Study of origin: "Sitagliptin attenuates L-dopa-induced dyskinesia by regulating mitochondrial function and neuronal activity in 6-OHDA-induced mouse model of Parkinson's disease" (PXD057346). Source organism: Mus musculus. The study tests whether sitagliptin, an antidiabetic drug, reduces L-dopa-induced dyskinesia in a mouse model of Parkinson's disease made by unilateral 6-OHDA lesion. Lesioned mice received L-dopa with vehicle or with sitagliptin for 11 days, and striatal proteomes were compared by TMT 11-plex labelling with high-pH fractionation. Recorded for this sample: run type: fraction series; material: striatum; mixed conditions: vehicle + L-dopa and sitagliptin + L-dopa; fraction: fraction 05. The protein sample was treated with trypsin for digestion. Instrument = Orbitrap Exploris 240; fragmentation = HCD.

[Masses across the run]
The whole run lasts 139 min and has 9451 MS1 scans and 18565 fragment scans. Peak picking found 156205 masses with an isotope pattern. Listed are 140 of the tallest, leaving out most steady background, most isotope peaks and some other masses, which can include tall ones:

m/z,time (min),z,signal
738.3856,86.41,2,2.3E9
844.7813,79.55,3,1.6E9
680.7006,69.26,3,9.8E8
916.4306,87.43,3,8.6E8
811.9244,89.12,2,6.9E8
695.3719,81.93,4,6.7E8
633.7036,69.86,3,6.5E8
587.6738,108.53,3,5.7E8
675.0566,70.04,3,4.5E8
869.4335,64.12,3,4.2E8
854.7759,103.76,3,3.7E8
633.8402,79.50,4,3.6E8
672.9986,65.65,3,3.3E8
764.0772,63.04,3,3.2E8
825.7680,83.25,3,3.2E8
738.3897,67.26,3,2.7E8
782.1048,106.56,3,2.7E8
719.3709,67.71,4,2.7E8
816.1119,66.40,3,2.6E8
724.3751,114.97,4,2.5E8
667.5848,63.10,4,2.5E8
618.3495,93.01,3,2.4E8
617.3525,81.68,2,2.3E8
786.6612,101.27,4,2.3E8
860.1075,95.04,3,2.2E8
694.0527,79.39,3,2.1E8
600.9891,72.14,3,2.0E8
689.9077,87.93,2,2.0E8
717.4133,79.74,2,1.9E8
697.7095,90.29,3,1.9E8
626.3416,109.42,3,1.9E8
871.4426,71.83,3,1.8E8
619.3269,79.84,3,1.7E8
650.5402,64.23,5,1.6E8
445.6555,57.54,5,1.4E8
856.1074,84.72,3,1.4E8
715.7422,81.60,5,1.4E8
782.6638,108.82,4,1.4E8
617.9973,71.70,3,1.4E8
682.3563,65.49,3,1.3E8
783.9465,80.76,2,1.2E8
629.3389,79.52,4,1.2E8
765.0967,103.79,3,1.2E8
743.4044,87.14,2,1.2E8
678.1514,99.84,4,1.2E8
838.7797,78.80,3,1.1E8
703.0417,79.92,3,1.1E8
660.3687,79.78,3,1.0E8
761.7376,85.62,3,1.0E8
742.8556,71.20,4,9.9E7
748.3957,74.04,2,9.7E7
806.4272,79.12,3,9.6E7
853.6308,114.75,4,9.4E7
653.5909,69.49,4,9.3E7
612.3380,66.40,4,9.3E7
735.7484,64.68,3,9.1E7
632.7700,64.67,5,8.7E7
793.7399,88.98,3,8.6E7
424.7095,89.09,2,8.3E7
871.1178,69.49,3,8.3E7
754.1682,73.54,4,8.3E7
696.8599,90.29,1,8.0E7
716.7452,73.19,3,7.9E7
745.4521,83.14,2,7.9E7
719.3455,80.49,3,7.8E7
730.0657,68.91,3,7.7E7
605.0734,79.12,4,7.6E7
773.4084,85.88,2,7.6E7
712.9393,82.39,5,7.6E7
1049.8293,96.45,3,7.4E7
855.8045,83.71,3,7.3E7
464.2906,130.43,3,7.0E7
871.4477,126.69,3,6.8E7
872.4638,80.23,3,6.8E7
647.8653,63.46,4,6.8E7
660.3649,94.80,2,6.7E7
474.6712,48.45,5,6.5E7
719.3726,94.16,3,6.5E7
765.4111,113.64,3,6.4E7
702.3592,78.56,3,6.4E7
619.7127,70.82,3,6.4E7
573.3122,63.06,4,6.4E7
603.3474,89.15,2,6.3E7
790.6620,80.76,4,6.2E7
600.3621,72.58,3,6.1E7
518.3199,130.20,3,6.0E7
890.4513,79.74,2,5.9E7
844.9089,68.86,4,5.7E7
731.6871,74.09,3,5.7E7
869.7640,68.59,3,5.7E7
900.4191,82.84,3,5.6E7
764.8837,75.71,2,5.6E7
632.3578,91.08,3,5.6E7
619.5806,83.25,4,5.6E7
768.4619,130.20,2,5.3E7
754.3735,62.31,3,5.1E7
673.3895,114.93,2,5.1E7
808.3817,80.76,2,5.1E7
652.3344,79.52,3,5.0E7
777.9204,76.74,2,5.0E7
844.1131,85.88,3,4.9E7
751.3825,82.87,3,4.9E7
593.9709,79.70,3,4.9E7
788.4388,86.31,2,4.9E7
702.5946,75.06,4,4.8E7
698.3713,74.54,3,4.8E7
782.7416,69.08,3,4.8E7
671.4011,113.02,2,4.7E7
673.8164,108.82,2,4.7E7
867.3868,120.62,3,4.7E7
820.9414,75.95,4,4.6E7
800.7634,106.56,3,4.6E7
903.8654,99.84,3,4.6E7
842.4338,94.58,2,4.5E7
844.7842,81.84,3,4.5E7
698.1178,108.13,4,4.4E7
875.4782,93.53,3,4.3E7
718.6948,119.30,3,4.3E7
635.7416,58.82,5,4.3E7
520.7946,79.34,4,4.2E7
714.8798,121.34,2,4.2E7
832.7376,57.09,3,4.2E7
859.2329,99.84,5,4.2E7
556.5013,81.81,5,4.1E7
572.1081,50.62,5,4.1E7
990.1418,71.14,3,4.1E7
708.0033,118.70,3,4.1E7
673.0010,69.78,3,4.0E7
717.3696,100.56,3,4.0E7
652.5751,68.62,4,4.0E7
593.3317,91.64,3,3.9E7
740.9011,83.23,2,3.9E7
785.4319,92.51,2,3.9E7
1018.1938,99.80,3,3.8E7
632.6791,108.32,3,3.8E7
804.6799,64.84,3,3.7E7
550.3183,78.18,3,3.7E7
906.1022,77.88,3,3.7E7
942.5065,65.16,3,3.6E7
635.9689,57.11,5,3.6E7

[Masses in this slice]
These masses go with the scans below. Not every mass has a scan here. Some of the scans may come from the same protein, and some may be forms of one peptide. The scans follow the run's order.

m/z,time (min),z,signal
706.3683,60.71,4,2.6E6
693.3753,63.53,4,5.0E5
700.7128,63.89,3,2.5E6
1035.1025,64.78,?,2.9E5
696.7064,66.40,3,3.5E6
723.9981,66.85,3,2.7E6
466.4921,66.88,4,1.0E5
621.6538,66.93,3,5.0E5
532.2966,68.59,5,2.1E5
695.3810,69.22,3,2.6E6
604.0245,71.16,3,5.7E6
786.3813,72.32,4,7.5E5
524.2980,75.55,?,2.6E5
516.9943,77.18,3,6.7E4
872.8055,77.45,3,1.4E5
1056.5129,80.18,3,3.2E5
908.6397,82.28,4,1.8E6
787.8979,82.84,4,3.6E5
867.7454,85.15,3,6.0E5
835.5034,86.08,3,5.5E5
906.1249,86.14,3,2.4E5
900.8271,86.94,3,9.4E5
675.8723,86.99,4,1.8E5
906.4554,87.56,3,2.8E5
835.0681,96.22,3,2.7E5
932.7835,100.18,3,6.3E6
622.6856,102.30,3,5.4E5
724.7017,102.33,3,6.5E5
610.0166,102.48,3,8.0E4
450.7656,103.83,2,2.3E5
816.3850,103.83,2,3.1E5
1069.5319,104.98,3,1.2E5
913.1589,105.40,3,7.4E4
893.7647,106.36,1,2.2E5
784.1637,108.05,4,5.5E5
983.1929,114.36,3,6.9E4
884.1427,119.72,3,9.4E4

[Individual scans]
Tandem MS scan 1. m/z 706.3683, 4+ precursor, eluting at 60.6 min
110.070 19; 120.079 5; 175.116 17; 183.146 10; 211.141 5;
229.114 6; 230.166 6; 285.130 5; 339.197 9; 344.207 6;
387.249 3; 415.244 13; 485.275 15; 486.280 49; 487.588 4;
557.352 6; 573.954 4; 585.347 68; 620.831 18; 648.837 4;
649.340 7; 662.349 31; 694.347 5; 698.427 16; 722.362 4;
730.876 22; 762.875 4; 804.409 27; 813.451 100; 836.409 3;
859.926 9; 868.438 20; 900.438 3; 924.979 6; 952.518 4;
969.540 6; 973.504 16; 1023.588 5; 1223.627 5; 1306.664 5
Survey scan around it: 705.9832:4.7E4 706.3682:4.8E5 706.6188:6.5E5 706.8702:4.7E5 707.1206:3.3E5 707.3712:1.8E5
Proposed peptide: (tmt)-NAAVIDPLQFHM(ox)GVDRPGVTNVAR
Assignment confidence: 0.99
Protein: Ribosomal protein S6 kinase alpha-5 (Rps6ka5, Q8C050)
Labelled peaks: imm. H = 110.07 | imm. F = 120.08 | y1 = 175.12 | int(PL-CO) = 183.15 | int(PL) = 211.14 | int(ID) = 229.11 | cleaved tag = 230.17 | int(FH) = 285.13 | int(PLQ) = 339.20 | b1 = 344.21 | a2 = 387.25 | b2 = 415.24 | y9++ = 485.28 | b3 = 486.28 | a4 = 557.35 | b4 = 585.35 | y12++ = 620.83 | y13-CH4SO++ = 662.35 | y13++ = 694.35 | b5 = 698.43 | y14-CH4SO++ = 730.88 | y14++ = 762.88 | y15-CH4SO++ = 804.41 | b6 = 813.45 | y15++ = 836.41 | y16-CH4SO++ = 868.44 | y16++ = 900.44 | y9-NH3 = 952.52 | y9 = 969.54 | b8 = 1023.59 | y12-NH3 = 1223.63

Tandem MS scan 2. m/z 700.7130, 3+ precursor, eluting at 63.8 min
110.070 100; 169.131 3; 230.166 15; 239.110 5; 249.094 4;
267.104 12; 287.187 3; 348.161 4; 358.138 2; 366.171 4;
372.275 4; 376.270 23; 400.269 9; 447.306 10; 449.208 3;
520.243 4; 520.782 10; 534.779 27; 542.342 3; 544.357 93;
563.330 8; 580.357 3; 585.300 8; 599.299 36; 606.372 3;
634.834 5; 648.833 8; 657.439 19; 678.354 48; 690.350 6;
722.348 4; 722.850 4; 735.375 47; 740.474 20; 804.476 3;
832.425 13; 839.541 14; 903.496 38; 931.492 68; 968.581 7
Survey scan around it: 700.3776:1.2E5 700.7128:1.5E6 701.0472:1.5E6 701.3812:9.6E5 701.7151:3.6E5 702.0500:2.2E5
Proposed peptide: (tmt)-GLYDGPVHEVM(ox)LPAK(tmt)
Assignment confidence: 0.99
Protein: Dihydropyrimidinase-related protein 4 (Dpysl4, O35098)
Labelled peaks: imm. H = 110.07 | cleaved tag = 230.17 | int(HE-CO) = 239.11 | int(HE-H2O) = 249.09 | int(HE) = 267.10 | b1 = 287.19 | int(VHE-H2O) = 348.16 | int(VHE) = 366.17 | a2 = 372.28 | y1 = 376.27 | b2 = 400.27 | y2 = 447.31 | b8++ = 534.78 | y3 = 544.36 | b3 = 563.33 | b9++ = 599.30 | b10++ = 648.83 | y4 = 657.44 | b4 = 678.35 | b11++ = 722.35 | b11++ iso1 = 722.85 | b5 = 735.38 | y5-CH4SO = 740.47 | y5 = 804.48 | b6 = 832.43 | y6-CH4SO = 839.54 | a7 = 903.50 | b7 = 931.49 | y7-CH4SO = 968.58

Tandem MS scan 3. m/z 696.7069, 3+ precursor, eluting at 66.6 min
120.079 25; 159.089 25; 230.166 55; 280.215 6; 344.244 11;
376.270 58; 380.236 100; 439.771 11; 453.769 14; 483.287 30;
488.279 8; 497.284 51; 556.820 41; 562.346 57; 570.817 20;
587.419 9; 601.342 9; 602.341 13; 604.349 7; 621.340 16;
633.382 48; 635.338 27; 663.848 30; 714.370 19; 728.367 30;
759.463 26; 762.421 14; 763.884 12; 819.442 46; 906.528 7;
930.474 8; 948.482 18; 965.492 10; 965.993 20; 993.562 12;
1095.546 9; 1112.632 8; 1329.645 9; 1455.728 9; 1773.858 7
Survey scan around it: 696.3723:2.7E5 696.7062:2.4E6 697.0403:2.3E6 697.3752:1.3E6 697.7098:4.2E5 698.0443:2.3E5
Proposed peptide: (tmt)-K(tmt)GDFSFEGEAWK(tmt)
Assignment confidence: 0.99
Protein: Ribosomal protein S6 kinase alpha-5 (Rps6ka5, Q8C050)
Labelled peaks: imm. F = 120.08 | imm. W = 159.09 | cleaved tag = 230.17 | y1 = 376.27 | b3++ = 380.24 | b4++ = 453.77 | b5-H2O++ = 488.28 | b5++ = 497.28 | y2 = 562.35 | b6++ = 570.82 | b1 = 587.42 | y3 = 633.38 | b7++ = 635.34 | b8++ = 663.85 | b9++ = 728.37 | b3 = 759.46 | y4 = 762.42 | b10++ = 763.88 | y5 = 819.44 | b4 = 906.53 | y6-H2O = 930.47 | y6 = 948.48 | b5 = 993.56 | y7 = 1095.55 | y9 = 1329.65 | b9 = 1455.73

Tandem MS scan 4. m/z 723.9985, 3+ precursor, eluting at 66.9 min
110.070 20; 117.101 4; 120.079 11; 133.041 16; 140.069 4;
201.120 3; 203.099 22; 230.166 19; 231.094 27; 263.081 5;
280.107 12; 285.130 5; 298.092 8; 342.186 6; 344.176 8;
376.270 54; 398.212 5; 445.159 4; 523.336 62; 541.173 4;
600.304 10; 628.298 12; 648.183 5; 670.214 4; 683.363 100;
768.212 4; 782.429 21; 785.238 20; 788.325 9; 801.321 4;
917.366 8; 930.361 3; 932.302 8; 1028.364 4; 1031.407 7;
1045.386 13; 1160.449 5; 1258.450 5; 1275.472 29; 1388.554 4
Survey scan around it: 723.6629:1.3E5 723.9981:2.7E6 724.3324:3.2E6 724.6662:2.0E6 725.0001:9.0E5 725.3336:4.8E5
Proposed peptide: TELFHC(cam)ENEDLVC(cam)FK(tmt)
Assignment confidence: 0.99
Protein: Adenosine 5'-monophosphoramidase HINT3 (Hint3, Q9CPS6)
Labelled peaks: imm. H = 110.07 | imm. F = 120.08 | imm. C(cam) = 133.04 | a2 = 203.10 | cleaved tag = 230.17 | b2 = 231.09 | int(FH) = 285.13 | int(HC(cam)) = 298.09 | y3++ = 342.19 | b3 = 344.18 | y1 = 376.27 | int(LFH) = 398.21 | int(FHC(cam)) = 445.16 | y2 = 523.34 | int(HC(cam)EN) = 541.17 | a5 = 600.30 | b5 = 628.30 | y3 = 683.36 | y4 = 782.43 | b6 = 788.33 | b7 = 917.37 | b8 = 1031.41 | b9 = 1160.45 | b10-NH3 = 1258.45 | b10 = 1275.47 | b11 = 1388.55

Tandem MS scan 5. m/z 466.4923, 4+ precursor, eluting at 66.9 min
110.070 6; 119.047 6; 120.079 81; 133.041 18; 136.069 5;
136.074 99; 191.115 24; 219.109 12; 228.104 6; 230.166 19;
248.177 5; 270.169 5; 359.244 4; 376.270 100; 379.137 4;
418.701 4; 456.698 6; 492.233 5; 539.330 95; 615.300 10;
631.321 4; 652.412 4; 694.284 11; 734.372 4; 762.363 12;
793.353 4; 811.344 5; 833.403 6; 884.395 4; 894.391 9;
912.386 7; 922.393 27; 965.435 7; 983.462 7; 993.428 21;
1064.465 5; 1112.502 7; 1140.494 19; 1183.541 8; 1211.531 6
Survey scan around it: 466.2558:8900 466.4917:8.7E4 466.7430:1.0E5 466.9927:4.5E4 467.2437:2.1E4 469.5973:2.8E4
Proposed peptide: FAC(cam)FERTVEALYK(tmt)
Assignment confidence: 0.99
Protein: Solute carrier family 25 member 3 (Slc25a3, Q8VEM8)
Labelled peaks: imm. F = 120.08 | imm. C(cam) = 133.04 | imm. Y = 136.07 | a2 = 191.12 | b2 = 219.11 | cleaved tag = 230.17 | y2++ = 270.17 | y1-NH3 = 359.24 | y1 = 376.27 | b3 = 379.14 | b7++ = 456.70 | y2 = 539.33 | y3 = 652.41 | b6 = 811.34 | a7 = 884.40 | b7 = 912.39 | a9 = 1112.50 | b9 = 1140.49 | a10 = 1183.54 | b10 = 1211.53

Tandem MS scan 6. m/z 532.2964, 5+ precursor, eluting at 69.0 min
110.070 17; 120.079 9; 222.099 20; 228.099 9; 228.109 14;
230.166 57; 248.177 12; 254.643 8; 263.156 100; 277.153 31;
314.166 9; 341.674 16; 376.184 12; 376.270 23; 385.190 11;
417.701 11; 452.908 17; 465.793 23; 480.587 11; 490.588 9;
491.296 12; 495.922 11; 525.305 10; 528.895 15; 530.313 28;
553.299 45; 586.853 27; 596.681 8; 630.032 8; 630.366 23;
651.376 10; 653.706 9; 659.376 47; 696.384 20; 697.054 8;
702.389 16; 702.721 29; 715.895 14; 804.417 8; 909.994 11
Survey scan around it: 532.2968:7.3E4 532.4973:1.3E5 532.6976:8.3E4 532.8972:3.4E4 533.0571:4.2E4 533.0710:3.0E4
Proposed peptide: (tmt)-WHESTK(tmt)EELEALVRDK(tmt)
Assignment confidence: 0.99
Protein: Dihydropyrimidinase-related protein 4 (Dpysl4, O35098)
Labelled peaks: imm. H = 110.07 | cleaved tag = 230.17 | b2++ = 277.15 | int(LEA) = 314.17 | b3++ = 341.67 | b4-H2O++ = 376.18 | y1 = 376.27 | b4++ = 385.19 | b7+++ = 452.91 | y6++ = 465.79 | y2 = 491.30 | b8+++ = 495.92 | a2 = 525.31 | p-NH3^5 = 528.90 | y7++ = 530.31 | b2 = 553.30 | y8++ = 586.85 | y11+++ = 596.68 | y12+++ = 630.37 | y9++ = 651.38 | y13+++ = 659.38 | y14+++ = 702.39 | y14+++ iso1 = 702.72 | y10++ = 715.90

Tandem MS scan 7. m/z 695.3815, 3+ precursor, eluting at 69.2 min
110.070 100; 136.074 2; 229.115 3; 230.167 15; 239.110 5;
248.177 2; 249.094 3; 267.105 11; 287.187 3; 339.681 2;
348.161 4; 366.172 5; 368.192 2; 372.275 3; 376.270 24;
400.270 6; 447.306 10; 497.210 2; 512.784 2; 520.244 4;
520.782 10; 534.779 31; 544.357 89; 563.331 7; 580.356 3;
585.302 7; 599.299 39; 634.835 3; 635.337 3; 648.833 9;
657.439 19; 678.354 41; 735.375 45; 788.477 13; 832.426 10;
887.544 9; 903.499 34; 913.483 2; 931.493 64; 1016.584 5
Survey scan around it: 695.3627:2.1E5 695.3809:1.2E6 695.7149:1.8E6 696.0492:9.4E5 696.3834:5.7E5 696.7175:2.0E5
Compared with scan 2, this peptide measures about 15.99 Da lighter. Shared peaks include that scan's b7, b8++, b9++, b10++, y1, y2, y3 and y4. Shifted by that mass: that scan's y5 to 788.48.
Proposed peptide: (tmt)-GLYDGPVHEVMLPAK(tmt)
Assignment confidence: 0.99
Protein: Dihydropyrimidinase-related protein 4 (Dpysl4, O35098)
Labelled peaks: imm. H = 110.07 | imm. Y = 136.07 | int(EV) = 229.12 | cleaved tag = 230.17 | int(HE-CO) = 239.11 | int(HE-H2O) = 249.09 | int(HE) = 267.11 | b1 = 287.19 | int(VHE-H2O) = 348.16 | int(VHE) = 366.17 | a2 = 372.28 | y1 = 376.27 | b2 = 400.27 | y2 = 447.31 | int(HEVM) = 497.21 | b8++ = 534.78 | y3 = 544.36 | b3 = 563.33 | b9++ = 599.30 | b10++ = 648.83 | y4 = 657.44 | b4 = 678.35 | b5 = 735.38 | y5 = 788.48 | b6 = 832.43 | y6 = 887.54 | a7 = 903.50 | b7-H2O = 913.48 | b7 = 931.49 | y7 = 1016.58

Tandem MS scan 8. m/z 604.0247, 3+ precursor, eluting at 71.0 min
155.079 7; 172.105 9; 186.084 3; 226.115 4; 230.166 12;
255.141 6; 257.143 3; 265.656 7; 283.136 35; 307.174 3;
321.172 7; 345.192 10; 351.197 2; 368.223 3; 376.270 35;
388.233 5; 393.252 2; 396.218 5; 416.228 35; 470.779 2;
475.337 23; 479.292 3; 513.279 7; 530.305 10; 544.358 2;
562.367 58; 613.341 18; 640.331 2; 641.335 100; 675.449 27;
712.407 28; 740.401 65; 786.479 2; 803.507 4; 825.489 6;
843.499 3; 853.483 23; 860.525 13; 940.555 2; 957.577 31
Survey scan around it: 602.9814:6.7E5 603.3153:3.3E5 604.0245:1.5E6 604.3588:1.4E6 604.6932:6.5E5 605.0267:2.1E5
Proposed peptide: (tmt)-DAPQVLPGQLSVK(tmt)
Assignment confidence: 0.99
Protein: Regulating synaptic membrane exocytosis protein 1 (Rims1, Q99NE5)
Labelled peaks: int(PG) = 155.08 | int(GQ) = 186.08 | int(PQ) = 226.12 | cleaved tag = 230.17 | int(PGQ) = 283.14 | b1 = 345.19 | y1 = 376.27 | a2 = 388.23 | y5-H2O++ = 393.25 | int(APQV) = 396.22 | b2 = 416.23 | y7-NH3++ = 470.78 | y2 = 475.34 | y7++ = 479.29 | b3 = 513.28 | y3-H2O = 544.36 | y3 = 562.37 | a4 = 613.34 | b4 = 641.34 | y4 = 675.45 | a5 = 712.41 | b5 = 740.40 | y5-NH3 = 786.48 | y5 = 803.51 | a6 = 825.49 | y6-NH3 = 843.50 | b6 = 853.48 | y6 = 860.53 | y7-NH3 = 940.56 | y7 = 957.58

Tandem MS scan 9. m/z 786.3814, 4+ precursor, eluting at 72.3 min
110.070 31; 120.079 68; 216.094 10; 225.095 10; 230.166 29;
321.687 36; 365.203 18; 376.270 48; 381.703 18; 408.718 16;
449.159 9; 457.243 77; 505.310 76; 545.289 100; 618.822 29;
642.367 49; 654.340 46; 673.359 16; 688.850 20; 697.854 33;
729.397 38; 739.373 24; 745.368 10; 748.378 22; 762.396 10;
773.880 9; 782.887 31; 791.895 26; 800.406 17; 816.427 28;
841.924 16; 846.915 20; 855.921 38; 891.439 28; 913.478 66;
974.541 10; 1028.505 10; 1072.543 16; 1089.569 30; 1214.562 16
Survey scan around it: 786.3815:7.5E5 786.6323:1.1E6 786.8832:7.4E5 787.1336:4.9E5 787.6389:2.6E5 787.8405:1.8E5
Proposed peptide: (tmt)-FNRDLVDFASTSQAFGEDPSSHEK(tmt)
Assignment confidence: 0.99
Protein: Calmin (Clmn, Q8C5W0)
Labelled peaks: imm. H = 110.07 | imm. F = 120.08 | int(SQ) = 216.09 | int(SH) = 225.10 | cleaved tag = 230.17 | y3++ = 321.69 | y4++ = 365.20 | y1 = 376.27 | b4++ = 381.70 | y5++ = 408.72 | int(FGED) = 449.16 | y6++ = 457.24 | y2 = 505.31 | b7++ = 545.29 | b8++ = 618.82 | y3 = 642.37 | b9++ = 654.34 | b10-H2O++ = 688.85 | b10++ = 697.85 | y4 = 729.40 | b11-H2O++ = 739.37 | b4-NH3 = 745.37 | b11++ = 748.38 | b4 = 762.40 | b12-H2O++ = 782.89 | b12++ = 791.90 | y5 = 816.43 | b13-H2O++ = 846.92 | b13++ = 855.92 | b14++ = 891.44 | y6 = 913.48 | b6 = 974.54 | y7 = 1028.51 | b7-NH3 = 1072.54 | b7 = 1089.57 | y9 = 1214.56

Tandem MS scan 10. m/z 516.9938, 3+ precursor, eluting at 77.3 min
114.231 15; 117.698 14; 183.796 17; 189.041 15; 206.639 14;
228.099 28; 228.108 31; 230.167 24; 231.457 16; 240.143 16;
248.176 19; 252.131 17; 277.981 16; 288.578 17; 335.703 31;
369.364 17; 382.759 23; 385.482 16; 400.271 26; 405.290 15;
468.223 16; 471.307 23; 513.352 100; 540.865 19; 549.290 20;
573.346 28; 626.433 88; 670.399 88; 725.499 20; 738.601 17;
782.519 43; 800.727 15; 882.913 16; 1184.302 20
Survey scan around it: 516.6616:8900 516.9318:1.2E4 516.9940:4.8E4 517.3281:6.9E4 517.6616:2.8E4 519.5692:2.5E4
Proposed peptide: (tmt)-LGIIYRDLK(tmt)
Assignment confidence: 0.40
Other contenders: (tmt)-LGIIYRDIK(tmt), probability 0.40; something else, probability 0.20
Protein: Ribosomal protein S6 kinase alpha-5 (Rps6ka5, Q8C050) (or a close relative), if the peptide is right
Labelled peaks (best match): b2 = 400.27 | b3 = 513.35 | b4 = 626.43

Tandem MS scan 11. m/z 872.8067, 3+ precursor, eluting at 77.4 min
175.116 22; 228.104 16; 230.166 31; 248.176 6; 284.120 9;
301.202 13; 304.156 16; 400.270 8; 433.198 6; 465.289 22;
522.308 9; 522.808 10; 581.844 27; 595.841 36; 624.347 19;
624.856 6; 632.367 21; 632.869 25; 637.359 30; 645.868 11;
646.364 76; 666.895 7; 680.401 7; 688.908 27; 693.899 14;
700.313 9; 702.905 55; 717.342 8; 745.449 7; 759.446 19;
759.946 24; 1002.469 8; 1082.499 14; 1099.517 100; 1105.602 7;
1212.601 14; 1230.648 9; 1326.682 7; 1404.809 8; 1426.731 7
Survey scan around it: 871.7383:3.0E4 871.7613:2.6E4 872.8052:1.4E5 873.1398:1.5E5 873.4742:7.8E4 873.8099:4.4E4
Proposed peptide: (tmt)-AVGK(tmt)DNFTLIPEGVNGIEER
Assignment confidence: 0.99
Protein: Dihydropyrimidinase-related protein 4 (Dpysl4, O35098) (or a close relative)
Labelled peaks: y1 = 175.12 | cleaved tag = 230.17 | int(PEG) = 284.12 | b1 = 301.20 | y2 = 304.16 | b2 = 400.27 | y3 = 433.20 | b5++ = 465.29 | b6++ = 522.31 | b6++ iso1 = 522.81 | b7++ = 595.84 | b8-H2O++ = 637.36 | b8++ = 646.36 | b9-H2O++ = 693.90 | y6-NH3 = 700.31 | b9++ = 702.91 | y6 = 717.34 | b10++ = 759.45 | b10++ iso1 = 759.95 | y9 = 1002.47 | y10-NH3 = 1082.50 | y10 = 1099.52 | y11 = 1212.60 | b9 = 1404.81 | y13 = 1426.73

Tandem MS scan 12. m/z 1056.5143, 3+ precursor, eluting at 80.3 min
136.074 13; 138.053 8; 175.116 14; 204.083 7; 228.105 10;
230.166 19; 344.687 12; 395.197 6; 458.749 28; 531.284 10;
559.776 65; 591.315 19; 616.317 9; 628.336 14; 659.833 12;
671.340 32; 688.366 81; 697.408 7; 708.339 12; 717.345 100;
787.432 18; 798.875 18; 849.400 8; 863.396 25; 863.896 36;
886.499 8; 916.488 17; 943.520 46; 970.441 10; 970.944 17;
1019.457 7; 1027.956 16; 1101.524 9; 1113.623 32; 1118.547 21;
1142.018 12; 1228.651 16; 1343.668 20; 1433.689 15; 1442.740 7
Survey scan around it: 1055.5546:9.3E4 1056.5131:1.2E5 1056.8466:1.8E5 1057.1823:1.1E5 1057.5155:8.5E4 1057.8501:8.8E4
Proposed peptide: (tmt)-SQRISDSDISDYEVDDGIGVVPPVGYR
Assignment confidence: 0.99
Protein: Regulating synaptic membrane exocytosis protein 1 (Rims1, Q99NE5)
Labelled peaks: imm. Y = 136.07 | y1 = 175.12 | cleaved tag = 230.17 | y6++ = 344.69 | y3 = 395.20 | b6++ = 458.75 | b8++ = 559.78 | y5 = 591.32 | b9++ = 616.32 | b10++ = 659.83 | y6-NH3 = 671.34 | y6 = 688.37 | b4-NH3 = 697.41 | b11-H2O++ = 708.34 | b11++ = 717.35 | y7 = 787.43 | b12++ = 798.88 | b13++ = 863.40 | b13++ iso1 = 863.90 | y8 = 886.50 | b6 = 916.49 | y9 = 943.52 | b15++ = 970.44 | b15++ iso1 = 970.94 | b16++ = 1027.96 | b8-NH3 = 1101.52 | y11 = 1113.62 | b8 = 1118.55 | y12 = 1228.65 | y13 = 1343.67 | b11 = 1433.69 | y14 = 1442.74

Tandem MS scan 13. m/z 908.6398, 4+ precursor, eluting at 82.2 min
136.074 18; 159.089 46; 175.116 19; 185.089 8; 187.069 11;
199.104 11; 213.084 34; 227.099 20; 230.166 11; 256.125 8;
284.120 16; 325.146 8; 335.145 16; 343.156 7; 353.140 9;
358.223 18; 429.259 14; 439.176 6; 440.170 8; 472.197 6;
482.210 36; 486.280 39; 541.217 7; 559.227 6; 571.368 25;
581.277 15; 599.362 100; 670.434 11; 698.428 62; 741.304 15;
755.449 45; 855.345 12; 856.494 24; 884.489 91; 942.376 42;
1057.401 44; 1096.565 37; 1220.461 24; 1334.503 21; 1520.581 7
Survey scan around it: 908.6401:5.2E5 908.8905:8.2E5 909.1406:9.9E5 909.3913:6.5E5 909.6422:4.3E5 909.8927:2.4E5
Proposed peptide: (tmt)-QAGLVGEPDPEGSSPGTSESWNYDSNC(cam)VFC(cam)R
Assignment confidence: 0.99
Protein: Adenosine 5'-monophosphoramidase HINT3 (Hint3, Q9CPS6)
Labelled peaks: imm. Y = 136.07 | imm. W = 159.09 | y1 = 175.12 | int(SP) = 185.09 | int(GE) = 187.07 | int(EP-CO) = 199.10 | int(PD) = 213.08 | int(EP) = 227.10 | cleaved tag = 230.17 | int(PGT) = 256.13 | int(GEP) = 284.12 | y2 = 335.15 | int(SPGT) = 343.16 | b1 = 358.22 | b2 = 429.26 | int(EPDP) = 439.18 | int(PGTSE) = 472.20 | y3 = 482.21 | b3 = 486.28 | int(PGTSES) = 559.23 | a4 = 571.37 | y4 = 581.28 | b4 = 599.36 | a5 = 670.43 | b5 = 698.43 | y5 = 741.30 | b6 = 755.45 | y6 = 855.35 | a7 = 856.49 | b7 = 884.49 | y7 = 942.38 | y8 = 1057.40 | b9 = 1096.57 | y9 = 1220.46 | y10 = 1334.50 | y11 = 1520.58

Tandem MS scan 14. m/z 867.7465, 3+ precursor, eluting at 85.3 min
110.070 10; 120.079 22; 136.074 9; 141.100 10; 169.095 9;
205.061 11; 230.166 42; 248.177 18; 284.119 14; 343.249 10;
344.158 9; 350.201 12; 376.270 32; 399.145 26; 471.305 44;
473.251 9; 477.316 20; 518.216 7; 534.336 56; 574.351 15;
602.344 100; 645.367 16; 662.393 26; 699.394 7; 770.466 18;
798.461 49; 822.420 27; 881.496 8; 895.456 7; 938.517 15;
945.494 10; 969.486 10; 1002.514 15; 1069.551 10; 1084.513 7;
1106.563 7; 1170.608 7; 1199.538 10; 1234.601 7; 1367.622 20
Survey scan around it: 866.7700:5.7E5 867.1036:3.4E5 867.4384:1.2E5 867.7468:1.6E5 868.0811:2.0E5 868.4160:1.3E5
Proposed peptide: (tmt)-LQMPVM(ox)GMTPADDFC(cam)QGTK(tmt)
Assignment confidence: 0.99
Protein: Dihydropyrimidinase-related protein 4 (Dpysl4, O35098)
Labelled peaks: imm. F = 120.08 | int(PA-CO) = 141.10 | int(PA) = 169.10 | int(M(ox)G) = 205.06 | cleaved tag = 230.17 | int(PAD) = 284.12 | b1 = 343.25 | int(PVM(ox)) = 344.16 | y1 = 376.27 | int(PADD) = 399.15 | b2 = 471.31 | y2 = 477.32 | y3 = 534.34 | a3 = 574.35 | b3 = 602.34 | y4-NH3 = 645.37 | y4 = 662.39 | b4 = 699.39 | a5 = 770.47 | b5 = 798.46 | y5 = 822.42 | b6-CH4SO = 881.50 | b7-CH4SO = 938.52 | b6 = 945.49 | y6 = 969.49 | b7 = 1002.51 | b8-CH4SO = 1069.55 | y7 = 1084.51 | b9-CH4SO = 1170.61 | y8 = 1199.54 | b9 = 1234.60 | y10 = 1367.62

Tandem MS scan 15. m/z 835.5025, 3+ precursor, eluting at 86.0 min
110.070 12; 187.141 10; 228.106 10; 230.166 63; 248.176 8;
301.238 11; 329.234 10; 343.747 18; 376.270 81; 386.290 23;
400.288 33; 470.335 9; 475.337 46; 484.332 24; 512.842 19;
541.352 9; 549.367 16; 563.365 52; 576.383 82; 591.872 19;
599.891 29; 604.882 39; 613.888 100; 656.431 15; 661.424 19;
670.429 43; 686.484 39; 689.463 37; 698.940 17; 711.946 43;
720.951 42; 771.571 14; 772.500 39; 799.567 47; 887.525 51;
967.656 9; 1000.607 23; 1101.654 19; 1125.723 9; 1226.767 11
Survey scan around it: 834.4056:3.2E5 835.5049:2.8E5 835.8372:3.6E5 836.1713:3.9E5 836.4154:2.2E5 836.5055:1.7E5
Proposed peptide: (tmt)-VK(tmt)IPAGTTLTLDM(ox)LTVK(tmt)
Assignment confidence: 0.99
Protein: N-acetylneuraminate-9-phosphate synthase (Nans, Q99J77)
Labelled peaks: cleaved tag = 230.17 | a1 = 301.24 | b1 = 329.23 | b2++ = 343.75 | y1 = 376.27 | b3++ = 400.29 | y2 = 475.34 | b5++ = 484.33 | b6++ = 512.84 | b7++ = 563.37 | y3 = 576.38 | b8-H2O++ = 604.88 | b8++ = 613.89 | b9-H2O++ = 661.42 | b9++ = 670.43 | b2 = 686.48 | y4 = 689.46 | b10-H2O++ = 711.95 | b10++ = 720.95 | a3 = 771.57 | y5-CH4SO = 772.50 | b3 = 799.57 | y6-CH4SO = 887.53 | b5 = 967.66 | y7-CH4SO = 1000.61 | y8-CH4SO = 1101.65 | b7 = 1125.72 | b8 = 1226.77

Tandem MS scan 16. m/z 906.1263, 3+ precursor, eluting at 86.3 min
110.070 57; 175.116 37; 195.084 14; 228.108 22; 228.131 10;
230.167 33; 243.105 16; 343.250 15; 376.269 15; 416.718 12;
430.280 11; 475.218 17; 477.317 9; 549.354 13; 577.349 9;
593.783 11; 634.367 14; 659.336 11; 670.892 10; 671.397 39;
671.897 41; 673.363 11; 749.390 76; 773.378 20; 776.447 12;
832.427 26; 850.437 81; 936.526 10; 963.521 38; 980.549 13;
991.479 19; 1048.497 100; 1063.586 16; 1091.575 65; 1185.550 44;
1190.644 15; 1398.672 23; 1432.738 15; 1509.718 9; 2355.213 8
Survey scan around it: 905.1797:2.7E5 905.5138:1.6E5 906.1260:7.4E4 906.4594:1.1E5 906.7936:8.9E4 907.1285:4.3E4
Proposed peptide: (tmt)-LSFGDTLQVQNVHGAFNALGGADR
Assignment confidence: 0.99
Protein: Endoplasmic reticulum-Golgi intermediate compartment protein 1 (Ergic1, Q9DC16)
Labelled peaks: imm. H = 110.07 | y1 = 175.12 | int(HG) = 195.08 | int(QV) = 228.13 | cleaved tag = 230.17 | int(QN) = 243.11 | b1 = 343.25 | b2 = 430.28 | y5 = 475.22 | a3 = 549.35 | b3 = 577.35 | b4 = 634.37 | y7 = 659.34 | b5 = 749.39 | y8 = 773.38 | b6-H2O = 832.43 | b6 = 850.44 | b7 = 963.52 | y10 = 991.48 | y11 = 1048.50 | a8 = 1063.59 | b8 = 1091.58 | y12 = 1185.55 | b9 = 1190.64 | y14 = 1398.67 | b11 = 1432.74

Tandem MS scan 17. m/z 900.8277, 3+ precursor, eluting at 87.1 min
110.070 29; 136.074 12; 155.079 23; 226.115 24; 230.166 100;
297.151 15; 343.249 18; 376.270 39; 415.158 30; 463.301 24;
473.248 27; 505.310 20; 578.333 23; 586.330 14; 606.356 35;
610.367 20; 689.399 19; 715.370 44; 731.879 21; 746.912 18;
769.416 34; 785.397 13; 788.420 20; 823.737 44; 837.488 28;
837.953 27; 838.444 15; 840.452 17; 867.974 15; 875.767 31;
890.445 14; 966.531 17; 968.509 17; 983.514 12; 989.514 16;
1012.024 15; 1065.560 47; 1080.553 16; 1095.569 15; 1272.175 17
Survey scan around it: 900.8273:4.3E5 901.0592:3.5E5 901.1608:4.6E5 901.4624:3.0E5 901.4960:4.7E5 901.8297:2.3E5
Proposed peptide: (tmt)-LQEDLK(tmt)GYSIEEGGLFSK(tmt)
Assignment confidence: 0.98
Protein: AFG1-like ATPase (Afg1l, Q3V384)
Labelled peaks: imm. Y = 136.07 | cleaved tag = 230.17 | b1 = 343.25 | y1 = 376.27 | y2 = 463.30 | y3 = 610.37 | b4 = 715.37 | b9++ = 746.91 | y6 = 837.49 | b11++ = 867.97 | y7 = 966.53 | b14++ = 989.51 | y8 = 1095.57
Probably co-isolated: (tmt)-QDLPK(tmt)DC(cam)FIVYQGHHGDVGAPMADVILPGAAYTEK(tmt) (5+, m/z 900.86): b2 = 473.25 | y2 = 505.31 | b3 = 586.33 | y3 = 606.36 | y4 = 769.42 | y5 = 840.45 | y7 = 968.51 | y8 = 1065.56

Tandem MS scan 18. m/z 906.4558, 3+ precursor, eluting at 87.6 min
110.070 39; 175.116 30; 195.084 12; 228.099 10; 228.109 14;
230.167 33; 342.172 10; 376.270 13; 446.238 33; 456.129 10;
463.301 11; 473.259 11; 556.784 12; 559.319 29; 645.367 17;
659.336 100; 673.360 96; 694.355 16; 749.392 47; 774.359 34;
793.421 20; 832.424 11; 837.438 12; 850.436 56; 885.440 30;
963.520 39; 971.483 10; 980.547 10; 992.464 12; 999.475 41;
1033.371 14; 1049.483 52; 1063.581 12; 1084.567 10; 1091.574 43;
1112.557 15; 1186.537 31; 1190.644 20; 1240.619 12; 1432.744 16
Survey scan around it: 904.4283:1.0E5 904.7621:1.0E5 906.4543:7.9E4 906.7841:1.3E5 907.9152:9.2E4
Relative to scan 16, the neutral mass is about 0.99 Da heavier. Recurring here: scan 16's b5, b6, b7, b8, b9, b11, y1 and y7. Shifted by that mass: that scan's y8 to 774.36, y10 to 992.46, y11 to 1049.48, y12 to 1186.54.
Proposed peptide: (tmt)-LSFGDTLQVQNVHGAFN(deam)ALGGADR
Assignment confidence: 0.99
Protein: Endoplasmic reticulum-Golgi intermediate compartment protein 1 (Ergic1, Q9DC16)
Labelled peaks: imm. H = 110.07 | y1 = 175.12 | int(HG) = 195.08 | cleaved tag = 230.17 | int(VQN) = 342.17 | y7 = 659.34 | b5 = 749.39 | y8 = 774.36 | b6-H2O = 832.42 | b6 = 850.44 | b7 = 963.52 | y10 = 992.46 | y11 = 1049.48 | a8 = 1063.58 | b8 = 1091.57 | y12 = 1186.54 | b9 = 1190.64 | b11 = 1432.74

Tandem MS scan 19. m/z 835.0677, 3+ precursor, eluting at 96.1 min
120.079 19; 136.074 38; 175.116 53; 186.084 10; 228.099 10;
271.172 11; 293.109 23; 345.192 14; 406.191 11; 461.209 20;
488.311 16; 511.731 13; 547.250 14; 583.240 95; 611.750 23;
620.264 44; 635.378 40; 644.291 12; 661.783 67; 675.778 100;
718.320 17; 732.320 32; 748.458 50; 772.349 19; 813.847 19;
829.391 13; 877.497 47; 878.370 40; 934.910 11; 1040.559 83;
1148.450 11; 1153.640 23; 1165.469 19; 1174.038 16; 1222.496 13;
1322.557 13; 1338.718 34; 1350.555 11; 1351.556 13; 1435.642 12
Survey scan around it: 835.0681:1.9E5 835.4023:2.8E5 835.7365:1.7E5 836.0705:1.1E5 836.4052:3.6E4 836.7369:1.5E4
Proposed peptide: (tmt)-DRC(cam)QC(cam)TDGQIYEIFSLIR
Assignment confidence: 0.99
Protein: Dihydropyrimidinase-related protein 4 (Dpysl4, O35098)
Labelled peaks: imm. F = 120.08 | imm. Y = 136.07 | y1 = 175.12 | int(GQ) = 186.08 | y2-NH3 = 271.17 | int(YE) = 293.11 | b1 = 345.19 | int(IYE) = 406.19 | y4 = 488.31 | b7++ = 583.24 | b8++ = 611.75 | y5 = 635.38 | b3-NH3 = 644.29 | b9++ = 675.78 | b10++ = 732.32 | y6 = 748.46 | b4-NH3 = 772.35 | b11++ = 813.85 | p-NH3+++ = 829.39 | y7 = 877.50 | b12++ = 878.37 | b13++ = 934.91 | y8 = 1040.56 | b7-NH3 = 1148.45 | y9 = 1153.64 | b7 = 1165.47 | b8 = 1222.50 | a9 = 1322.56 | y11 = 1338.72 | b9 = 1350.56 | b9 iso1 = 1351.56

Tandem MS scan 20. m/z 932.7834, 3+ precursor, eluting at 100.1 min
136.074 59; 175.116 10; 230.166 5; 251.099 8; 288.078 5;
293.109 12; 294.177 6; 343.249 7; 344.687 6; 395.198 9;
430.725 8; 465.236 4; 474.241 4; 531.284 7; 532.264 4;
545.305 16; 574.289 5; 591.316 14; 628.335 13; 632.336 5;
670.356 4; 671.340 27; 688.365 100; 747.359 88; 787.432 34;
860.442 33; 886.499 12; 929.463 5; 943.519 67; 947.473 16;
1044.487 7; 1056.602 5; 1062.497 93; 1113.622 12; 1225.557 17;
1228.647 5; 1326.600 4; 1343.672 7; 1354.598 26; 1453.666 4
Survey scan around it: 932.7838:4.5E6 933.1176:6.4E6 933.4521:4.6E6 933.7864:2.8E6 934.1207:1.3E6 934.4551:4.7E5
Compared with scan 12, this peptide measures about 371.19 Da lighter. The peaks in common include scan 12's y6, y6++, y7, y8, y9, y11, y12 and y13. Shifted by that mass: scan 12's b6 to 545.31 (b3 here), b8 to 747.36 (b5 here), b11 to 1062.50 (b8 here).
Proposed peptide: (tmt)-ISDSDISDYEVDDGIGVVPPVGYR
Assignment confidence: 0.99
Protein: Regulating synaptic membrane exocytosis protein 1 (Rims1, Q99NE5)
Labelled peaks: imm. Y = 136.07 | y1 = 175.12 | cleaved tag = 230.17 | int(DDG) = 288.08 | int(YE) = 293.11 | int(VPP) = 294.18 | b1 = 343.25 | y6++ = 344.69 | y3 = 395.20 | b3 = 545.31 | y5-NH3 = 574.29 | y5 = 591.32 | b4 = 632.34 | y6-NH3 = 671.34 | y6 = 688.37 | b5 = 747.36 | y7 = 787.43 | b6 = 860.44 | y8 = 886.50 | b7-H2O = 929.46 | y9 = 943.52 | b7 = 947.47 | b8-H2O = 1044.49 | y10 = 1056.60 | b8 = 1062.50 | y11 = 1113.62 | b9 = 1225.56 | y12 = 1228.65 | a10 = 1326.60 | y13 = 1343.67 | b10 = 1354.60 | b11 = 1453.67

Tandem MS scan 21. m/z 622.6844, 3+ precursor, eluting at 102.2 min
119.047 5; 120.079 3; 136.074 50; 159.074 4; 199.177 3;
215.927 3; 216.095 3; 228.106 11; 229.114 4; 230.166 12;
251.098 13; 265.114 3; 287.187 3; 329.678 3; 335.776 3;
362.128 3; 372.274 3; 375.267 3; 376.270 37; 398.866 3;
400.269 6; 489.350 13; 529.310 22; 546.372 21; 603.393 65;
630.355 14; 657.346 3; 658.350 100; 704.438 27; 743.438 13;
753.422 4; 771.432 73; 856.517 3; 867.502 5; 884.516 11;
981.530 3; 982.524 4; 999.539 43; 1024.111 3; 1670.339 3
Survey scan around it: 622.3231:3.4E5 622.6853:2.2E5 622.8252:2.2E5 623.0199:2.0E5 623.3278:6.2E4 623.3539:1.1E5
Proposed peptide: (tmt)-GLEELIDYTGGLK(tmt)
Assignment confidence: 0.99
Protein: E3 ubiquitin-protein ligase RMND5A (Rmnd5a, Q80YQ8)
Labelled peaks: imm. Y = 136.07 | int(TG) = 159.07 | int(TGG) = 216.10 | int(ID) = 229.11 | cleaved tag = 230.17 | int(YT) = 265.11 | b1 = 287.19 | a2 = 372.27 | y1 = 376.27 | b2 = 400.27 | y2 = 489.35 | b3 = 529.31 | y3 = 546.37 | y4 = 603.39 | a4 = 630.36 | b4 = 658.35 | y5 = 704.44 | a5 = 743.44 | b5-H2O = 753.42 | b5 = 771.43 | a6 = 856.52 | y6 = 867.50 | b6 = 884.52 | b7-H2O = 981.53 | y7 = 982.52 | b7 = 999.54

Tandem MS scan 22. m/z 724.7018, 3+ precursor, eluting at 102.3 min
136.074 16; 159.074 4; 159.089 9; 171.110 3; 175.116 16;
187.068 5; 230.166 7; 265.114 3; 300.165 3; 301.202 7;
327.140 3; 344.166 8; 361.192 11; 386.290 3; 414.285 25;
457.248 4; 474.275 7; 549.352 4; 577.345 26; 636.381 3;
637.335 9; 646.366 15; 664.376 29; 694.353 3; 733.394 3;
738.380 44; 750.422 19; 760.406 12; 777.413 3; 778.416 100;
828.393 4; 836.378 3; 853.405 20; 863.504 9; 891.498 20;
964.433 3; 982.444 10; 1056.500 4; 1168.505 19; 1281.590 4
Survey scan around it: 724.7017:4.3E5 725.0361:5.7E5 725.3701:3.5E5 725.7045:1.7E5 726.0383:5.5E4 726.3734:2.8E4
Proposed peptide: (tmt)-ALYSNILGEEN(deam)TYLWR
Assignment confidence: 0.99
Protein: Solute carrier family 25 member 3 (Slc25a3, Q8VEM8)
Labelled peaks: imm. Y = 136.07 | int(GE-CO) = 159.07 | imm. W = 159.09 | int(LG) = 171.11 | y1 = 175.12 | int(GE) = 187.07 | cleaved tag = 230.17 | int(TY) = 265.11 | int(LW) = 300.17 | b1 = 301.20 | y2-NH3 = 344.17 | y2 = 361.19 | a2 = 386.29 | b2 = 414.29 | y3-NH3 = 457.25 | y3 = 474.28 | a3 = 549.35 | b3 = 577.35 | a4 = 636.38 | y4 = 637.34 | b4-H2O = 646.37 | b4 = 664.38 | y5 = 738.38 | a5 = 750.42 | b5-H2O = 760.41 | b5 = 778.42 | y6-NH3 = 836.38 | y6 = 853.41 | a6 = 863.50 | b6 = 891.50 | y7-H2O = 964.43 | y7 = 982.44 | y9 = 1168.51 | y10 = 1281.59

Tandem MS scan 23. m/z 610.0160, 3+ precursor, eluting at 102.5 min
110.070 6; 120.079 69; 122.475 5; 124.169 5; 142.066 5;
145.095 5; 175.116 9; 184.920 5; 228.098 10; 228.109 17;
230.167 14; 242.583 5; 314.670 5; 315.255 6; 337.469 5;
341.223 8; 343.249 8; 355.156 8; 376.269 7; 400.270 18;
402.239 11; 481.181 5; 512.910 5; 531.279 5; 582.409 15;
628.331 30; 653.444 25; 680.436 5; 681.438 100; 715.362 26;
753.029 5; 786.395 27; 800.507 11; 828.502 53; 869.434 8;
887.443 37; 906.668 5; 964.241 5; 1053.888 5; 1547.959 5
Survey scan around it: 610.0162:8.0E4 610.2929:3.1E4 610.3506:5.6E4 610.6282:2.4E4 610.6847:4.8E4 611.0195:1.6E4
Proposed peptide: (tmt)-IGPLAFLTASPEQVR
Assignment confidence: 0.99
Protein: F-box DNA helicase 1 (Fbh1, Q8K2I9)
Labelled peaks: imm. F = 120.08 | y1 = 175.12 | cleaved tag = 230.17 | y5++ = 314.67 | a1 = 315.26 | b1 = 343.25 | int(PEQ) = 355.16 | b2 = 400.27 | y3 = 402.24 | y4 = 531.28 | y5 = 628.33 | a5 = 653.44 | b5 = 681.44 | y6 = 715.36 | y7 = 786.40 | a6 = 800.51 | b6 = 828.50 | y8-H2O = 869.43 | y8 = 887.44

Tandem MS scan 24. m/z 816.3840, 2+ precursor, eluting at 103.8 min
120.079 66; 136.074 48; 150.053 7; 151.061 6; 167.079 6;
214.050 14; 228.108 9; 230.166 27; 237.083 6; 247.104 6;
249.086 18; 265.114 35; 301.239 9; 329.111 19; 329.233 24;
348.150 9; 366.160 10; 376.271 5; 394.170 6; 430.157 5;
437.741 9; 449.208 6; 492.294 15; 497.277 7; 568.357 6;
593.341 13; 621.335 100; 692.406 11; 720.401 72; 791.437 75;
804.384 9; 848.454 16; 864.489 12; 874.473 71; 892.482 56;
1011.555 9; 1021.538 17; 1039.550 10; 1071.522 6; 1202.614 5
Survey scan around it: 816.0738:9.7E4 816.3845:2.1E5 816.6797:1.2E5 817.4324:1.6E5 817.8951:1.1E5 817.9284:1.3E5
Proposed peptide: (tmt)-VYEVATFYTM(ox)Y
Assignment confidence: 0.99
Protein: NADH dehydrogenase [ubiquinone] flavoprotein 2, mitochondrial (Ndufv2, Q9D6J6)
Labelled peaks: imm. F = 120.08 | imm. Y = 136.07 | cleaved tag = 230.17 | int(TM(ox)) = 249.09 | y2-CH4SO = 265.11 | a1 = 301.24 | y2 = 329.11 | b1 = 329.23 | y3-CH4SO = 366.16 | y3 = 430.16 | b2 = 492.29 | a3 = 593.34 | b3 = 621.34 | a4 = 692.41 | b4 = 720.40 | b5 = 791.44 | a6 = 864.49 | b6-H2O = 874.47 | b6 = 892.48 | a7 = 1011.56 | b7-H2O = 1021.54 | b7 = 1039.55 | b8 = 1202.61

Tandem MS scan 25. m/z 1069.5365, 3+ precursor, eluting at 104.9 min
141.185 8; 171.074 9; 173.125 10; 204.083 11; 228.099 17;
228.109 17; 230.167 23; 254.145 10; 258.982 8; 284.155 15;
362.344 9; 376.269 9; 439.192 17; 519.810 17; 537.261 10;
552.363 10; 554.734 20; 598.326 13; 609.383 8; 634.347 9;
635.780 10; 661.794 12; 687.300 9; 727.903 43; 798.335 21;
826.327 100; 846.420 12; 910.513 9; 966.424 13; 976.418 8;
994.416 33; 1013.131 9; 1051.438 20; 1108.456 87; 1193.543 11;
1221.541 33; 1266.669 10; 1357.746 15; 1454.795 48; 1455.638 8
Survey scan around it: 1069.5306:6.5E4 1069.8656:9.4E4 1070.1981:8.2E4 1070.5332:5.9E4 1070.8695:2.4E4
Proposed peptide: (tmt)-FC(cam)C(cam)EPAGGLTSLTEPPK(tmt)GPGFGVQ(deam)AGL
Assignment confidence: 0.75
Other contenders: something else, probability 0.25
Protein: NADH dehydrogenase [ubiquinone] flavoprotein 2, mitochondrial (Ndufv2, Q9D6J6), if the peptide is right
Labelled peaks: cleaved tag = 230.17 | b2 = 537.26 | int(PPK(tmt)) = 552.36 | int(PPK(tmt)G) = 609.38 | y13++ = 727.90 | a4 = 798.34 | b4 = 826.33 | y9 = 846.42 | a6 = 966.42 | b6 = 994.42 | b7 = 1051.44 | b8 = 1108.46 | a9 = 1193.54 | b9 = 1221.54 | y12 = 1357.75 | y13 = 1454.80

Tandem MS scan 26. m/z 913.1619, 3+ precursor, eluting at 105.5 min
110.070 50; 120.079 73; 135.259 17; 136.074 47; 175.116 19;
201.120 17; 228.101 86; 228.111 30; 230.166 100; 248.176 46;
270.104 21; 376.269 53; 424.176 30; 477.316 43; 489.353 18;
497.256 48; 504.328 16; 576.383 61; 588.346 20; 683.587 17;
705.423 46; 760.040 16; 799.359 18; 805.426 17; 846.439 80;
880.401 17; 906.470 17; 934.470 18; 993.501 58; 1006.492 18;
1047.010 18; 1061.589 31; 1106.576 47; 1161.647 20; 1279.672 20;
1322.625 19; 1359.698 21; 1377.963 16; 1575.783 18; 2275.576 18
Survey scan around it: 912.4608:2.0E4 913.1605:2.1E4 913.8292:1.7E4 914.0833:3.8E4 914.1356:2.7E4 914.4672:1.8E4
Proposed peptide: (tmt)-LSSASGNFLGETALVENLEVTK(tmt)
Assignment confidence: 0.90
Protein: Dynein, axonemal, heavy chain 9 (Dnah9, B1AR51)
Labelled peaks: imm. F = 120.08 | cleaved tag = 230.17 | y1 = 376.27 | y2 = 477.32 | y3 = 576.38 | b4 = 588.35 | y4 = 705.42 | b7 = 846.44 | b8 = 993.50 | y7 = 1061.59

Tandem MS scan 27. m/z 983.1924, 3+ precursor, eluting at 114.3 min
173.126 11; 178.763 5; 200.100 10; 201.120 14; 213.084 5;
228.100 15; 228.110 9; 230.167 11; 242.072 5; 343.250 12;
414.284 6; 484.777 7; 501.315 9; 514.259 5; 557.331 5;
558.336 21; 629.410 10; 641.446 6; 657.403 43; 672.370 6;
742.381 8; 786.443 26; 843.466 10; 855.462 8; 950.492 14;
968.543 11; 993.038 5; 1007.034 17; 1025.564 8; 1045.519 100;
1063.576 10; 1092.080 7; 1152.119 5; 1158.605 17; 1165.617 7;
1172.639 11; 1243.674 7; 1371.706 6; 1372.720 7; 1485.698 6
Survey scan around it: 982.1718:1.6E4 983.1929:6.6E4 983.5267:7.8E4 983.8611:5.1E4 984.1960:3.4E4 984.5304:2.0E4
Proposed peptide: (tmt)-LASGVEGSDIPDDGK(tmt)LIGFAQLSIS
Assignment confidence: 0.99
Protein: Serine/threonine-protein kinase OSR1 (Oxsr1, Q6P9R2)
Labelled peaks: int(AQ) = 200.10 | y2-H2O = 201.12 | int(PD) = 213.08 | cleaved tag = 230.17 | b1 = 343.25 | b2 = 414.28 | b3 = 501.32 | b4 = 558.34 | a5 = 629.41 | int(GK(tmt)LI) = 641.45 | b5 = 657.40 | int(PDDGK(tmt)) = 742.38 | b6 = 786.44 | b7 = 843.47 | int(PDDGK(tmt)L) = 855.46 | b15++ = 950.49 | b16++ = 1007.03 | b9 = 1045.52 | b17++ = 1063.58 | b18++ = 1092.08 | b10 = 1158.61 | b19++ = 1165.62 | b13 = 1485.70

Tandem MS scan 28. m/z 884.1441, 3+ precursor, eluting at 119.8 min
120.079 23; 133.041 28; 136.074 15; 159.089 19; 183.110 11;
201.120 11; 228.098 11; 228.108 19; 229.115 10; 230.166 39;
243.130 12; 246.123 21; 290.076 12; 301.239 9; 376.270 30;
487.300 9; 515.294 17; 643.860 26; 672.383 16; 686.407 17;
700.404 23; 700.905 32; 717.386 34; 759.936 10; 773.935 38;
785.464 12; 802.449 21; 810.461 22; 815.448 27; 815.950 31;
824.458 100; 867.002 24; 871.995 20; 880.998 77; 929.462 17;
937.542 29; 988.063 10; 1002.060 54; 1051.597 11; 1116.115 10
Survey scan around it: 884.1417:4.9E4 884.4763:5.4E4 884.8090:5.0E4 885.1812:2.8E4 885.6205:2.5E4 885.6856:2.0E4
Proposed peptide: (tmt)-VGETTPDK(tmt)LFTLIEVEC(cam)LGA
Assignment confidence: 0.99
Protein: NADH dehydrogenase [ubiquinone] flavoprotein 2, mitochondrial (Ndufv2, Q9D6J6)
Labelled peaks: imm. F = 120.08 | imm. C(cam) = 133.04 | int(EV-CO) = 201.12 | int(EV) = 229.12 | cleaved tag = 230.17 | int(IE) = 243.13 | int(EC(cam)) = 290.08 | a1 = 301.24 | a3 = 487.30 | b3 = 515.29 | b8++ = 643.86 | b9++ = 700.40 | b9++ iso1 = 700.91 | b5 = 717.39 | b10++ = 773.94 | b11-H2O++ = 815.45 | b11-NH3++ = 815.95 | b11++ = 824.46 | b12-H2O++ = 872.00 | b12++ = 881.00 | b7 = 929.46 | b13++ = 937.54 | b14++ = 1002.06 | b15++ = 1051.60 | b16++ = 1116.12

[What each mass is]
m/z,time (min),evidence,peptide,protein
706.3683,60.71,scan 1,(tmt)-NAAVIDPLQFHM(ox)GVDRPGVTNVAR,Rps6ka5
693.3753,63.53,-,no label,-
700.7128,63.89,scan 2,(tmt)-GLYDGPVHEVM(ox)LPAK(tmt),Dpysl4
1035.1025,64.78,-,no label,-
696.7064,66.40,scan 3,(tmt)-K(tmt)GDFSFEGEAWK(tmt),Rps6ka5
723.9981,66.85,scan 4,TELFHC(cam)ENEDLVC(cam)FK(tmt),Hint3
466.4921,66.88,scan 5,FAC(cam)FERTVEALYK(tmt),Slc25a3
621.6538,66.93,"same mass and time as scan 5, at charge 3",FAC(cam)FERTVEALYK(tmt),Slc25a3
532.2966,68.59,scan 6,(tmt)-WHESTK(tmt)EELEALVRDK(tmt),Dpysl4
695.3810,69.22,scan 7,(tmt)-GLYDGPVHEVMLPAK(tmt),Dpysl4
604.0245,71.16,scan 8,(tmt)-DAPQVLPGQLSVK(tmt),Rims1
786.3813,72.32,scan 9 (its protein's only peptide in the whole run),(tmt)-FNRDLVDFASTSQAFGEDPSSHEK(tmt),Clmn (rests on one peptide)
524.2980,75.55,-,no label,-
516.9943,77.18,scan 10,(tmt)-LGIIYRDLK(tmt) (only a guess),"Rps6ka5 (or a close relative), if the peptide is right"
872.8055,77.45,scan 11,(tmt)-AVGK(tmt)DNFTLIPEGVNGIEER,Dpysl4 (or a close relative)
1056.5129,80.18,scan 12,(tmt)-SQRISDSDISDYEVDDGIGVVPPVGYR,Rims1
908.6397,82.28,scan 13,(tmt)-QAGLVGEPDPEGSSPGTSESWNYDSNC(cam)VFC(cam)R,Hint3
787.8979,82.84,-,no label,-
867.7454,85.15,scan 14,(tmt)-LQMPVM(ox)GMTPADDFC(cam)QGTK(tmt),Dpysl4
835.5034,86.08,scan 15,(tmt)-VK(tmt)IPAGTTLTLDM(ox)LTVK(tmt),Nans
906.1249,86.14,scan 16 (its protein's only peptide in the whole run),(tmt)-LSFGDTLQVQNVHGAFNALGGADR,Ergic1 (rests on one peptide)
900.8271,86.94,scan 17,(tmt)-LQEDLK(tmt)GYSIEEGGLFSK(tmt),Afg1l
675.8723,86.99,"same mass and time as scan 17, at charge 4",(tmt)-LQEDLK(tmt)GYSIEEGGLFSK(tmt),Afg1l
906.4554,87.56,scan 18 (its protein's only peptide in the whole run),(tmt)-LSFGDTLQVQNVHGAFN(deam)ALGGADR,Ergic1 (rests on one peptide)
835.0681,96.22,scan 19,(tmt)-DRC(cam)QC(cam)TDGQIYEIFSLIR,Dpysl4
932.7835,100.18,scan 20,(tmt)-ISDSDISDYEVDDGIGVVPPVGYR,Rims1
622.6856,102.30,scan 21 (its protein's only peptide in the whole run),(tmt)-GLEELIDYTGGLK(tmt),Rmnd5a (rests on one peptide)
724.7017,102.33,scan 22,(tmt)-ALYSNILGEEN(deam)TYLWR,Slc25a3
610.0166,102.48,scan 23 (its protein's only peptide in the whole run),(tmt)-IGPLAFLTASPEQVR,Fbh1 (rests on one peptide)
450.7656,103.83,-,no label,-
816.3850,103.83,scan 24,(tmt)-VYEVATFYTM(ox)Y,Ndufv2
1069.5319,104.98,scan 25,(tmt)-FC(cam)C(cam)EPAGGLTSLTEPPK(tmt)GPGFGVQ(deam)AGL (uncertain),"Ndufv2, if the peptide is right"
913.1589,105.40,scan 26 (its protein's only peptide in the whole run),(tmt)-LSSASGNFLGETALVENLEVTK(tmt),Dnah9 (rests on one peptide)
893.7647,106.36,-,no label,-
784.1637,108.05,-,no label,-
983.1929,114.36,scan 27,(tmt)-LASGVEGSDIPDDGK(tmt)LIGFAQLSIS,Oxsr1
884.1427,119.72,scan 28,(tmt)-VGETTPDK(tmt)LFTLIEVEC(cam)LGA,Ndufv2

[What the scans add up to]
- Scans 1 and 3: 2 peptides of Ribosomal protein S6 kinase alpha-5 (Rps6ka5, Q8C050). These scans cover residues 386-409 and 707-718 of its 863 residues. Scan 10 may belong here too.
- Scans 2, 6, 7, 11, 14 and 19: 5 peptides of Dihydropyrimidinase-related protein 4 (Dpysl4, O35098). These scans cover residues 76-94, 144-159, 172-189, 342-361 and 497-511 of its 572 residues. 1 of the peptides could also come from a close relative.
- Scans 4 and 13: 2 peptides of Adenosine 5'-monophosphoramidase HINT3 (Hint3, Q9CPS6). These scans cover residues 5-35 and 44-58 of its 165 residues.
- Scans 5 and 22: 2 peptides of Solute carrier family 25 member 3 (Slc25a3, Q8VEM8). These scans cover residues 141-156 and 230-242 of its 357 residues.
- Scans 8, 12 and 20: 3 peptides of Regulating synaptic membrane exocytosis protein 1 (Rims1, Q99NE5). These scans cover residues 572-584 and 736-762 of its 1463 residues.
- Scans 24 and 28: 2 peptides of NADH dehydrogenase [ubiquinone] flavoprotein 2, mitochondrial (Ndufv2, Q9D6J6). These scans cover residues 111-121 and 159-178 of its 248 residues. Scan 25 may belong here too.